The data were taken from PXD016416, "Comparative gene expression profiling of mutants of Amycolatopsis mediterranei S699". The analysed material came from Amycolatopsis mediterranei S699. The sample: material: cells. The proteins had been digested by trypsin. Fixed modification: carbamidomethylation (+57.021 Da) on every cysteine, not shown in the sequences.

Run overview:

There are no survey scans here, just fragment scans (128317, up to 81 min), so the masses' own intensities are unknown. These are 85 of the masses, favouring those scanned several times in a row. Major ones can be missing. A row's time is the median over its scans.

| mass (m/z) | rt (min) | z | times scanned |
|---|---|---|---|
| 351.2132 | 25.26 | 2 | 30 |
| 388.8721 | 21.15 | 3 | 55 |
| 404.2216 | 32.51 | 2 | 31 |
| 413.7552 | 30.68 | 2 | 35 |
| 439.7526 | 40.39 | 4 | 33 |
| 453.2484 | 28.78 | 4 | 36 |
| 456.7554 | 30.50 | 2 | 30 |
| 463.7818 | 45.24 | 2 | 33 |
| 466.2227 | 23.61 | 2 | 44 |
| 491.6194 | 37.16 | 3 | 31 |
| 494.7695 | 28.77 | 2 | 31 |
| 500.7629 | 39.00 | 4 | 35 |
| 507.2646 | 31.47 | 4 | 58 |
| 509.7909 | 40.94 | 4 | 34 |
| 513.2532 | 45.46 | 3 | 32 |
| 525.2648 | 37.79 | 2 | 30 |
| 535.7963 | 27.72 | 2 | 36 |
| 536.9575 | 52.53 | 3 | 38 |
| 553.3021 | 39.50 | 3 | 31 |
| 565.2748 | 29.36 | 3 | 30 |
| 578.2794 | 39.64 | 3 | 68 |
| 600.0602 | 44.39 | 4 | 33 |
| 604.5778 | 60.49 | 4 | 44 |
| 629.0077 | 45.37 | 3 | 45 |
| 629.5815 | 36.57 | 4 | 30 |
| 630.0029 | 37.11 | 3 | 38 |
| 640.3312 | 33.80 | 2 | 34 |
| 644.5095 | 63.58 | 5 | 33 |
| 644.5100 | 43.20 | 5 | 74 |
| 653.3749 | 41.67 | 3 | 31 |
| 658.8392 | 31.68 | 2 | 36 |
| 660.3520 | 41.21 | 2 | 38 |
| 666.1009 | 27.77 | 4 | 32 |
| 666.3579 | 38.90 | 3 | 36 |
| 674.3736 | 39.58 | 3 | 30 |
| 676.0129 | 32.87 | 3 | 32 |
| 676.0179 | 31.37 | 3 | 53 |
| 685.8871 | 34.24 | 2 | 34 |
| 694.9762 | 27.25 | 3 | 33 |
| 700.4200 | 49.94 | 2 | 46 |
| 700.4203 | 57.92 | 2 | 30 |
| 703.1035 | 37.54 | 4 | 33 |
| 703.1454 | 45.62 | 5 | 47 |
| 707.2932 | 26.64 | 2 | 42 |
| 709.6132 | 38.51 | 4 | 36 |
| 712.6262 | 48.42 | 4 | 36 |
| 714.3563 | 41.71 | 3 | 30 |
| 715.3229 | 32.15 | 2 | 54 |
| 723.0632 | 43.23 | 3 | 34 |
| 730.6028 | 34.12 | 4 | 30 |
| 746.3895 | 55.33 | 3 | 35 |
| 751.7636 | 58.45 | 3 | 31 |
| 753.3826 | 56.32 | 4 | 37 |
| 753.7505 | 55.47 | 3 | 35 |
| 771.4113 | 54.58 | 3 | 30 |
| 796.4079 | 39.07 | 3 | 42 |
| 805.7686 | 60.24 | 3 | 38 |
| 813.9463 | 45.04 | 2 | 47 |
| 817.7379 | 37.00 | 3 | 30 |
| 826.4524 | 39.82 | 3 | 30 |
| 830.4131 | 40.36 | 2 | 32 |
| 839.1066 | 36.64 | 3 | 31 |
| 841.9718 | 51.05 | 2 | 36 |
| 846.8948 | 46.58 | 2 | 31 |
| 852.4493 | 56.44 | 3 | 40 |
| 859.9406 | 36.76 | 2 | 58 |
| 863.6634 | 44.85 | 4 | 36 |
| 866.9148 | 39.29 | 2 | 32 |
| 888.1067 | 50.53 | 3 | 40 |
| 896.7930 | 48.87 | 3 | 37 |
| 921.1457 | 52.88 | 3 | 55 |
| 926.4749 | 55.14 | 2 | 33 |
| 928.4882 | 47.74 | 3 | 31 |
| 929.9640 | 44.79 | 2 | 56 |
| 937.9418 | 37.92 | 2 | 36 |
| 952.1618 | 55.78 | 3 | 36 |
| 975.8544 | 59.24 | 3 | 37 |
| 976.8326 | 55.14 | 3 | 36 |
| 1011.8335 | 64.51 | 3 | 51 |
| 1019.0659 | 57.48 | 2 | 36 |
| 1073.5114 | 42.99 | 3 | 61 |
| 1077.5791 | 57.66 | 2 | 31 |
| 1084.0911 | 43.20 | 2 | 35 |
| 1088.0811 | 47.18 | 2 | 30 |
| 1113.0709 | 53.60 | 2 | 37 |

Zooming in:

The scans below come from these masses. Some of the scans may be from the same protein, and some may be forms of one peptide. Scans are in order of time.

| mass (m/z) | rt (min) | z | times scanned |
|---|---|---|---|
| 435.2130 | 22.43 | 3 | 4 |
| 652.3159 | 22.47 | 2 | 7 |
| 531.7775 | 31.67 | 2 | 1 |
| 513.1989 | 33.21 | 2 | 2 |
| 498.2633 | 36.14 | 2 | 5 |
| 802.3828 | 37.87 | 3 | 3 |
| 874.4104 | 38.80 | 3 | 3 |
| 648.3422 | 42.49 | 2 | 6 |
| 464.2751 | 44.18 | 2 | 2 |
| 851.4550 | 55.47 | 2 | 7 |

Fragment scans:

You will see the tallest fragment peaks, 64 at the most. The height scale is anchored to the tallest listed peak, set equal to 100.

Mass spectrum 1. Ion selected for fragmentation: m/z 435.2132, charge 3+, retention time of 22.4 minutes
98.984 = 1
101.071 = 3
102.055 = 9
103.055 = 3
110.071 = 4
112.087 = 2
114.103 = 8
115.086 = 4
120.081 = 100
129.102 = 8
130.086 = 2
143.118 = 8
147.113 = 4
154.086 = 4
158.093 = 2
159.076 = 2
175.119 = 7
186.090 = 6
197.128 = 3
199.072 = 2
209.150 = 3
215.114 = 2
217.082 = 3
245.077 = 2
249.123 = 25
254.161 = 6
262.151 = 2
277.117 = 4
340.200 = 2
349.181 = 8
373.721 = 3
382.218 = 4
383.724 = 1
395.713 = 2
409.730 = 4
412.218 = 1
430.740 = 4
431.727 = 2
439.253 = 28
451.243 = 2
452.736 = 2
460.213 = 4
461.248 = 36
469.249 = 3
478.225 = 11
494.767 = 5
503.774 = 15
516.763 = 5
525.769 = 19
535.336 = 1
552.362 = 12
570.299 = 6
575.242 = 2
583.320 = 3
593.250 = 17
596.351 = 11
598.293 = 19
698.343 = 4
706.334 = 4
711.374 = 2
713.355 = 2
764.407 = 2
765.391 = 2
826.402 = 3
Fragment annotation:
- y1 +R, 175.12
- y2 +S, 262.15
- y3 +S, 349.18
- y4 +E, 478.23
- y5 +D, 593.25
- y6 +L, 706.33
- b2 +RP, 254.16
- b3 +Q, 382.22
- b4 +S, 469.25
- b5 +E, 598.29
- b6 +L, 711.37
- b7 +D, 826.40
- y1-NH3, 158.09
- y4-H2O, 460.21
- y5-H2O, 575.24
- b4-H2O, 451.24
- a5, 570.30
- imm(Q), 101.07
- imm(E), 102.06
- imm(R-NH3), 112.09
First choice: RPQSELDESSR
Chance of being right: 0.99

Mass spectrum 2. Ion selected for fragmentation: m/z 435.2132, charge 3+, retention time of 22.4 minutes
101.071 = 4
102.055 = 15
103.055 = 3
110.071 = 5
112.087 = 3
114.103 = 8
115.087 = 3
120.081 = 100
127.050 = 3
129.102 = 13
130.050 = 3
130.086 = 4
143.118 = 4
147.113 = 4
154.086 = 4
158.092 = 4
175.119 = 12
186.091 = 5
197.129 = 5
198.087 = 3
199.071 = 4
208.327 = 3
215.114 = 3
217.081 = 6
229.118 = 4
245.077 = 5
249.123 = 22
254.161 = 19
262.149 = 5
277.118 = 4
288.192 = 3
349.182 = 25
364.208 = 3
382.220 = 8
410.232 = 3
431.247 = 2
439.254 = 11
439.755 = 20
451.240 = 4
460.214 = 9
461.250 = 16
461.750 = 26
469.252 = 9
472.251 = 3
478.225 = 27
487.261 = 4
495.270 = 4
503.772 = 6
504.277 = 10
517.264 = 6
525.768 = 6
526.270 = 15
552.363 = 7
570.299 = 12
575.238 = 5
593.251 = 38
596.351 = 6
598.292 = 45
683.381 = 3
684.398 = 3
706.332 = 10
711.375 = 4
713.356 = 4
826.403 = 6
Same precursor as scan 1 and at about the same time. The peaks in common include that scan's b6, b7, y1, y2, y3, y4, y5 and y6.
Fragment annotation:
- y1 +R, 175.12
- y2 +S, 262.15
- y3 +S, 349.18
- y4 +E, 478.23
- y5 +D, 593.25
- y6 +L, 706.33
- b2 +RP, 254.16
- b3 +Q, 382.22
- b4 +S, 469.25
- b5 +E, 598.29
- b6 +L, 711.38
- b7 +D, 826.40
- y1-NH3, 158.09
- y4-H2O, 460.21
- y5-H2O, 575.24
- b3-H2O, 364.21
- b4-H2O, 451.24
- a5, 570.30
- a6, 683.38
- imm(Q), 101.07
- imm(E), 102.06
- imm(R-NH3), 112.09
First choice: RPQSELDESSR
Chance of being right: 0.99

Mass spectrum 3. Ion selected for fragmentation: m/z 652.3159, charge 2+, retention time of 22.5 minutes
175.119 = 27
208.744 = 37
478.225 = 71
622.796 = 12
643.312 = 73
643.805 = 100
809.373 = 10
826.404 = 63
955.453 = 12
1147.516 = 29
Same neutral mass as scan 1, in a different charge state and at about the same time. Recurring here: scan 1's b7, y1 and y4.
Fragment annotation:
- y1 +R, 175.12
- y4 +ESS, 478.23
- y10, 1147.52
- b7, 826.40
- b8 +E, 955.45
- b7-NH3, 809.37
- p-H2O++, 643.31
- p-NH3++, 643.81
First choice: RPQSELDESSR
Chance of being right: 0.90

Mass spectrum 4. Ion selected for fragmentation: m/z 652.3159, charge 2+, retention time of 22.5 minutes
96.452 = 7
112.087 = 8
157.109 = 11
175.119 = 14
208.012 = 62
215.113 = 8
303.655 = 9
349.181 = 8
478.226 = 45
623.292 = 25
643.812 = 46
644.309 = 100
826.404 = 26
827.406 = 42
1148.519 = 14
Same precursor as scan 3 and at about the same time. The peaks in common include that scan's b7, y1 and y4.
Fragment annotation:
- y1 +R, 175.12
- y3 +SS, 349.18
- y4 +E, 478.23
- b7, 826.40
- y1-H2O, 157.11
- p-NH3++, 643.81
- imm(R-NH3), 112.09
First choice: RPQSELDESSR
Chance of being right: 0.90

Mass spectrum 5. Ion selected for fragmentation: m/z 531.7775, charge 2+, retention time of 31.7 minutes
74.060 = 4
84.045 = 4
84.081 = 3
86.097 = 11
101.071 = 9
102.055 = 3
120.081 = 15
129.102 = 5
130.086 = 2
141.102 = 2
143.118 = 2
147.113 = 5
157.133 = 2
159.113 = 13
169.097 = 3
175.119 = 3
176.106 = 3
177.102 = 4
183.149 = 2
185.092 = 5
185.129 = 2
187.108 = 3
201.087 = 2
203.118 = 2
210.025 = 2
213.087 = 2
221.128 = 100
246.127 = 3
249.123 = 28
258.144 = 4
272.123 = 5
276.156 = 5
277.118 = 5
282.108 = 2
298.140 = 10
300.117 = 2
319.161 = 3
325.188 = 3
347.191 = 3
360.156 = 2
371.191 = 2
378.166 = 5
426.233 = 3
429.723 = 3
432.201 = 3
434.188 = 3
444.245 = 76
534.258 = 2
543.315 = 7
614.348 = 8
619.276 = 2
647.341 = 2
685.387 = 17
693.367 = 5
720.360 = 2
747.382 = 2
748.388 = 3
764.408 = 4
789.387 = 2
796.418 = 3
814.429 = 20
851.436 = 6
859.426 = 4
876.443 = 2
Fragment annotation:
- y1 +K, 147.11
- y2 +E, 276.16
- y3 +A, 347.19
- y4 +P, 444.25
- y5 +V, 543.32
- y6 +A, 614.35
- y7 +A, 685.39
- y8 +E, 814.43
- b2 +TF, 249.12
- b3 +E, 378.17
- y1-H2O, 129.10
- y1-NH3, 130.09
- y2-H2O, 258.14
- y4-H2O, 426.23
- y8-H2O, 796.42
- b3-H2O, 360.16
- a1, 74.06
- a2, 221.13
- internal PA-CO, 141.10
- internal PA, 169.10
- internal EA, 201.09
- internal EAA, 272.12
- internal FE, 277.12
- internal PAE, 298.14
- internal EAAV, 371.19
- imm(E-H2O), 84.05
- imm(K-NH3), 84.08
- imm(E), 102.06
- imm(F), 120.08
First choice: TFEAAVPAEK
Chance of being right: 0.99

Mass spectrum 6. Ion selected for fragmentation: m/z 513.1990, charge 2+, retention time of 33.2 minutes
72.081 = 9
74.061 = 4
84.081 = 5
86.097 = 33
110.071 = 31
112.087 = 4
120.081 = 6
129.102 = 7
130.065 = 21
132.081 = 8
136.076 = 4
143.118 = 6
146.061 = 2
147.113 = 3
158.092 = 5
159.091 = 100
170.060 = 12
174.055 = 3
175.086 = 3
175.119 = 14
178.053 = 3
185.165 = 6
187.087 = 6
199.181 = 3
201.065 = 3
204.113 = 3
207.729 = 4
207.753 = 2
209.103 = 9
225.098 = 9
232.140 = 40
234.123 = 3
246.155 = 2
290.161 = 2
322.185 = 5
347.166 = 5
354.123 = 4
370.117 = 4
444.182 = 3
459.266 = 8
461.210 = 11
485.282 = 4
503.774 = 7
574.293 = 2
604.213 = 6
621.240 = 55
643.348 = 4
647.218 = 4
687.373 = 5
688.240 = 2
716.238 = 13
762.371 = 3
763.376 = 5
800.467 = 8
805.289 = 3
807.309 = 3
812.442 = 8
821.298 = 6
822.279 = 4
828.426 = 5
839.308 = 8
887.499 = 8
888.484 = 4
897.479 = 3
Fragment annotation: none
First choice: none found
Seems to contain ions of: HSLIDGINR (2+, m/z 512.78): y1 175.12, b2 225.10, y4 459.27, y5 574.29, y6 687.37, y7 800.47, y8 887.50

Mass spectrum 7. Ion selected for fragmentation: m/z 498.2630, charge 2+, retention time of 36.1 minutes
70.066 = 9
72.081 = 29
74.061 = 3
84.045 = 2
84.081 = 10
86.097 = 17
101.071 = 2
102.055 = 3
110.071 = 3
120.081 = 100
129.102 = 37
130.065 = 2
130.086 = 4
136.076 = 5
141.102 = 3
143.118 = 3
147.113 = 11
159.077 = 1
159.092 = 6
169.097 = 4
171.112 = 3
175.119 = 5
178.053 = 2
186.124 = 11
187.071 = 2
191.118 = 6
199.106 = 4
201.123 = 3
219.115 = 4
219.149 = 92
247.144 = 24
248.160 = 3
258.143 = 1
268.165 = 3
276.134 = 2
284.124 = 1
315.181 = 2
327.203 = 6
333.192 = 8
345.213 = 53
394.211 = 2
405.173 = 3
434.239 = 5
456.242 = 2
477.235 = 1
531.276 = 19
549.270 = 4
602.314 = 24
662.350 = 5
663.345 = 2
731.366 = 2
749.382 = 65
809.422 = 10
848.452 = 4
Fragment annotation:
- y1 +K, 147.11
- y2 +T, 248.16
- y3 +P, 345.21
- y5 +GE, 531.28
- y6 +A, 602.31
- y7 +F, 749.38
- y8 +V, 848.45
- b2 +FV, 247.14
- b3 +F, 394.21
- y1-H2O, 129.10
- y1-NH3, 130.09
- y3-H2O, 327.20
- y4-H2O, 456.24
- y7-H2O, 731.37
- a2, 219.15
- internal GE-CO, 159.08
- internal PT-CO, 171.11
- internal GE, 187.07
- internal PT, 199.11
- internal FAG, 276.13
- internal GEP, 284.12
- imm(P), 70.07
- imm(V), 72.08
- imm(T), 74.06
- imm(E-H2O), 84.05
- imm(K-NH3), 84.08
- imm(E), 102.06
- imm(F), 120.08
First choice: FVFAGEPTK
Chance of being right: 0.99

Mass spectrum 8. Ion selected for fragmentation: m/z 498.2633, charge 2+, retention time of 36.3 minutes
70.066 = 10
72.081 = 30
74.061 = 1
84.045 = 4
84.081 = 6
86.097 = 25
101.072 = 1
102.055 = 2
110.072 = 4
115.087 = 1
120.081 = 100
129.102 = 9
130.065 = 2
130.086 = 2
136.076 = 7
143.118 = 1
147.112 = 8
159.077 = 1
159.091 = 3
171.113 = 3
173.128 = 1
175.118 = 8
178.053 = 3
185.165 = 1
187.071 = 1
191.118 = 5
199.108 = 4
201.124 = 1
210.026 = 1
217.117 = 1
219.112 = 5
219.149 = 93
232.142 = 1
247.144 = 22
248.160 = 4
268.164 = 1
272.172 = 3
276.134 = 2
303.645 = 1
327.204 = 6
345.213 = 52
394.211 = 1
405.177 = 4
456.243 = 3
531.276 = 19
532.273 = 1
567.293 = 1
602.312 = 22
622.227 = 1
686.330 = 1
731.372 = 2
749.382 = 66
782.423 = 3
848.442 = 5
The same precursor as scan 7 and at about the same time. Shared peaks include scan 7's b3, y1, y2, y3, y5, y6, y7 and y8.
Fragment annotation:
- y1 +K, 147.11
- y2 +T, 248.16
- y3 +P, 345.21
- y5 +GE, 531.28
- y6 +A, 602.31
- y7 +F, 749.38
- y8 +V, 848.44
- b2 +FV, 247.14
- b3 +F, 394.21
- y1-H2O, 129.10
- y1-NH3, 130.09
- y3-H2O, 327.20
- y4-H2O, 456.24
- y7-H2O, 731.37
- a2, 219.15
- internal GE-CO, 159.08
- internal PT-CO, 171.11
- internal GE, 187.07
- internal FA-CO, 191.12
- internal PT, 199.11
- internal FA, 219.11
- internal FAG, 276.13
- internal FAGE, 405.18
- imm(P), 70.07
- imm(V), 72.08
- imm(T), 74.06
- imm(E-H2O), 84.05
- imm(K-NH3), 84.08
- imm(E), 102.06
- imm(F), 120.08
First choice: FVFAGEPTK
Chance of being right: 0.99

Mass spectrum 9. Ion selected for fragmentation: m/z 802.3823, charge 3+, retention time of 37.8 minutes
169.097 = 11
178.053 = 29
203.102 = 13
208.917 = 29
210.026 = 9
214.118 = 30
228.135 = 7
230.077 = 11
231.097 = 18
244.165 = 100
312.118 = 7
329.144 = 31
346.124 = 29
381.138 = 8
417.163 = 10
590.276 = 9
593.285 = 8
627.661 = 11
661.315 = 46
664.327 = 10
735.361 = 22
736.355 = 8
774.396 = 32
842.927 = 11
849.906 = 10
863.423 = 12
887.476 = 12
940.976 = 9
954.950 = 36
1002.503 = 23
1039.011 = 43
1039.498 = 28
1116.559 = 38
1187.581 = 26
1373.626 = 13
Fragment annotation:
- y2 +PK, 244.17
- y5 +YAD, 593.29
- y6 +A, 664.33
- y7 +A, 735.36
- y8 +Q, 863.42
- y18++, 954.95
- y20++ +PA, 1039.01
- b2 +VN, 214.12
- b3 +D, 329.14
- b3-NH3, 312.12
First choice: VNDPAPNPHATAEEVQAAYADPK
Chance of being right: 0.90

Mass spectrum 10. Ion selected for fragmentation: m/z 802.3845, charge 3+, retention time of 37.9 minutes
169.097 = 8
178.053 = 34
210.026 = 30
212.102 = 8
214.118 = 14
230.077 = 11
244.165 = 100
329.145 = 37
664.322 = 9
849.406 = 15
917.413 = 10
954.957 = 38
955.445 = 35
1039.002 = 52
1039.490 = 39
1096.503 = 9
Same precursor as scan 9 and at about the same time. The peaks in common include scan 9's b2, b3, y2, y6, y18++ and y20++.
Fragment annotation:
- y2 +PK, 244.17
- y6, 664.32
- y16++, 849.41
- y18++ +PN, 954.96
- y20++ +PA, 1039.00
- y21++ +D, 1096.50
- b2 +VN, 214.12
- b3 +D, 329.15
- internal PA, 169.10
- internal PN, 212.10
- internal ND, 230.08
First choice: VNDPAPNPHATAEEVQAAYADPK
Chance of being right: 0.90

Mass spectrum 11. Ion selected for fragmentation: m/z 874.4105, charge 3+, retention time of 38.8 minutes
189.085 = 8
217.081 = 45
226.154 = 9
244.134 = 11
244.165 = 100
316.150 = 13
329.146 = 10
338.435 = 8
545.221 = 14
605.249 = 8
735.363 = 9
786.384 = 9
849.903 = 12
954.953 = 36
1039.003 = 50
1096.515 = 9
Relative to scan 10, this peptide measures about 216.08 Da heavier. Recurring here: that scan's y2, y18++ and y20++. Moved by the same mass: scan 10's b3 to 545.22 (b5 here).
Fragment annotation:
- y2 +PK, 244.17
- y7, 735.36
- y18++, 954.95
- y20++ +PA, 1039.00
- b2 +TD, 217.08
- b3 +V, 316.15
- b5 +ND, 545.22
- y2-H2O, 226.15
- a2, 189.09
- internal DVN, 329.15
First choice: TDVNDPAPNPHATAEEVQAAYADPK
Chance of being right: 0.90

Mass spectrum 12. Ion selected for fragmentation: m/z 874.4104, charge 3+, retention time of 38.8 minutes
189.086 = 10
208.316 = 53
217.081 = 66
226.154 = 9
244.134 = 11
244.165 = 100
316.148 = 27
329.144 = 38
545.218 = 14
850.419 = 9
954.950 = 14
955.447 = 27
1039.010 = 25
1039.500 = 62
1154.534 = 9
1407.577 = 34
Same precursor as scan 11 and at about the same time. Shared peaks include scan 11's b2, b3, b5, y2 and y18++.
Fragment annotation:
- y2 +PK, 244.17
- y18++, 954.95
- b2 +TD, 217.08
- b3 +V, 316.15
- b5 +ND, 545.22
- y2-H2O, 226.15
- a2, 189.09
- internal DVN, 329.14
- y18++ iso1, 955.45
First choice: TDVNDPAPNPHATAEEVQAAYADPK
Chance of being right: 0.60
Close rivals: something else (confidence 0.40)

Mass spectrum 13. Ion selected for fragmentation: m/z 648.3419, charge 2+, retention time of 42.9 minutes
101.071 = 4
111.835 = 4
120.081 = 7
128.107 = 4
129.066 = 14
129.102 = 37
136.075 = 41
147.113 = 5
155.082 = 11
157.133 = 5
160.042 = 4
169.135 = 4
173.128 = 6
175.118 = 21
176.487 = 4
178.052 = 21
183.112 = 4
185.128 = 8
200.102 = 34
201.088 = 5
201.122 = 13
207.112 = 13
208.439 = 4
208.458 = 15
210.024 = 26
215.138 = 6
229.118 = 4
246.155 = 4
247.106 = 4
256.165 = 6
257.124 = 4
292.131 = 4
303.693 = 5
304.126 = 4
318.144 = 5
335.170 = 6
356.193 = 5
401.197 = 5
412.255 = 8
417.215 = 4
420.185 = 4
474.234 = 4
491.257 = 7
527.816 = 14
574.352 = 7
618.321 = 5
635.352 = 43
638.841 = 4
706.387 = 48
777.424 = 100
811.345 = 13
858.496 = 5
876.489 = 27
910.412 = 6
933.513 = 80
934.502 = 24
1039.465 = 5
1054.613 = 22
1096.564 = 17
Fragment annotation:
- y1 +R, 175.12
- y5, 635.35
- y6 +A, 706.39
- y7 +A, 777.42
- y8 +V, 876.49
- y9 +G, 933.51
- y10 +Y, 1096.56
- b2 +GA, 129.07
- b3 +A, 200.10
- b5 +YG, 420.19
- y5-NH3, 618.32
- a2, 101.07
- internal AYG, 292.13
- imm(Y), 136.08
First choice: GAAYGVAAPTYVR
Chance of being right: 0.99

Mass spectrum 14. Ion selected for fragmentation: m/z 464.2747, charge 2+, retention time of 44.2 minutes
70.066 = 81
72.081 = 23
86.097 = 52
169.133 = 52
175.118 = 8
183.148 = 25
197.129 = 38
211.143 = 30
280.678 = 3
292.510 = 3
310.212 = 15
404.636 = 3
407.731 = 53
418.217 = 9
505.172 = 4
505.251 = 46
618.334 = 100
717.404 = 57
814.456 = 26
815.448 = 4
Fragment annotation:
- y1 +R, 175.12
- y3 +GW, 418.22
- y4 +S, 505.25
- y5 +L, 618.33
- y6 +V, 717.40
- y7 +P, 814.46
- y7++, 407.73
- b2 +LP, 211.14
- b3 +V, 310.21
- a2, 183.15
- internal PV-CO, 169.13
- internal PV, 197.13
- imm(P), 70.07
- imm(V), 72.08
- imm(L/I), 86.10
First choice: LPVLSGWR
Chance of being right: 0.99

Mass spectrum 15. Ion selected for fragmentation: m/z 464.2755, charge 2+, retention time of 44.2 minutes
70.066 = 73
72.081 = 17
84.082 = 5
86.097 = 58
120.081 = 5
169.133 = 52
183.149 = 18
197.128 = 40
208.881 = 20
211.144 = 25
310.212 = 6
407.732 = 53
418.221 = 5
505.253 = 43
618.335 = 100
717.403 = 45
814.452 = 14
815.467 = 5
The same precursor as scan 14 and at about the same time. The peaks in common include that scan's b2, b3, y3, y4, y5, y6, y7 and y7++.
Fragment annotation:
- y3 +GWR, 418.22
- y4 +S, 505.25
- y5 +L, 618.34
- y6 +V, 717.40
- y7 +P, 814.45
- y7++, 407.73
- b2 +LP, 211.14
- b3 +V, 310.21
- a2, 183.15
- internal PV-CO, 169.13
- internal PV, 197.13
- imm(P), 70.07
- imm(V), 72.08
- imm(L/I), 86.10
First choice: LPVLSGWR
Chance of being right: 0.99

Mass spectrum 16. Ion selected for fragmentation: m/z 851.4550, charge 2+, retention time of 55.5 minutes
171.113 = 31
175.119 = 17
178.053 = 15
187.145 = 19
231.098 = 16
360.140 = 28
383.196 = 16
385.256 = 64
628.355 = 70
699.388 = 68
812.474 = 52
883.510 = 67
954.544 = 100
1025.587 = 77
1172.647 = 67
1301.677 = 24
Fragment annotation:
- y1 +R, 175.12
- y3 +PI, 385.26
- y5 +GW, 628.36
- y6 +A, 699.39
- y7 +L, 812.47
- y8 +A, 883.51
- y9 +A, 954.54
- y10 +A, 1025.59
- y11 +F, 1172.65
- y12 +E, 1301.68
- b2 +AV, 171.11
- b4-H2O, 383.20
- internal TE, 231.10
- internal TEE, 360.14
First choice: AVTEEFAAALAGWPIR
Chance of being right: 0.99

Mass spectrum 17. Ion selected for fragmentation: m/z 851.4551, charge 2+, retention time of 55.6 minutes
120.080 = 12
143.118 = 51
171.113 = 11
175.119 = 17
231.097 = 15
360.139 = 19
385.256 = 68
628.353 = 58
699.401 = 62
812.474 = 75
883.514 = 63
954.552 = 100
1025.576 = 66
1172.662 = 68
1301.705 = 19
Same precursor as scan 16 and at about the same time. Recurring here: that scan's y5, y6, y7, y8, y9, y10, y11 and y12.
Fragment annotation:
- y1 +R, 175.12
- y3 +PI, 385.26
- y5 +GW, 628.35
- y6 +A, 699.40
- y7 +L, 812.47
- y8 +A, 883.51
- y9 +A, 954.55
- y10 +A, 1025.58
- y11 +F, 1172.66
- y12 +E, 1301.71
- b2 +AV, 171.11
- a2, 143.12
- internal TE, 231.10
- internal TEE, 360.14
- imm(F), 120.08
First choice: AVTEEFAAALAGWPIR
Chance of being right: 0.99

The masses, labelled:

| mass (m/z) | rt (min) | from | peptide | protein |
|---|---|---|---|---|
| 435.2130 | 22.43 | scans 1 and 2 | RPQSELDESSR | Methyltransferase type 11 (A0A9R0NT32) |
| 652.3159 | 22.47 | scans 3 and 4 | RPQSELDESSR | Methyltransferase type 11 (A0A9R0NT32) |
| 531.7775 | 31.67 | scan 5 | TFEAAVPAEK | Methyltransferase type 11 (A0A9R0NT32) |
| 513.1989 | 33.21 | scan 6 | unassigned | - |
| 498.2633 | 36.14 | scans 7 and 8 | FVFAGEPTK | Methyltransferase type 11 (A0A9R0NT32) |
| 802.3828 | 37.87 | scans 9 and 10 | VNDPAPNPHATAEEVQAAYADPK | Methyltransferase type 11 (A0A9R0NT32) |
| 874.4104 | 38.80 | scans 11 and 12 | TDVNDPAPNPHATAEEVQAAYADPK | Methyltransferase type 11 (A0A9R0NT32) |
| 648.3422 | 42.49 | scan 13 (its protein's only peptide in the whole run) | GAAYGVAAPTYVR | Spore-associated protein A (A0A9R0UCD6) (rests on one peptide) |
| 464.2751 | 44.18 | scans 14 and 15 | LPVLSGWR | Methyltransferase type 11 (A0A9R0NT32) |
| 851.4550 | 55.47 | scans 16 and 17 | AVTEEFAAALAGWPIR | Methyltransferase type 11 (A0A9R0NT32) |

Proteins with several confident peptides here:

- Scans 1, 2, 3, 4, 5, 7, 8, 9, 10, 11, 14, 15, 16 and 17: 7 peptides of Methyltransferase type 11 (RAM_08200, A0A9R0NT32). These scans cover residues 2-26, 170-178, 201-219 and 251-276 of its 321 residues. Scan 12 may belong here too.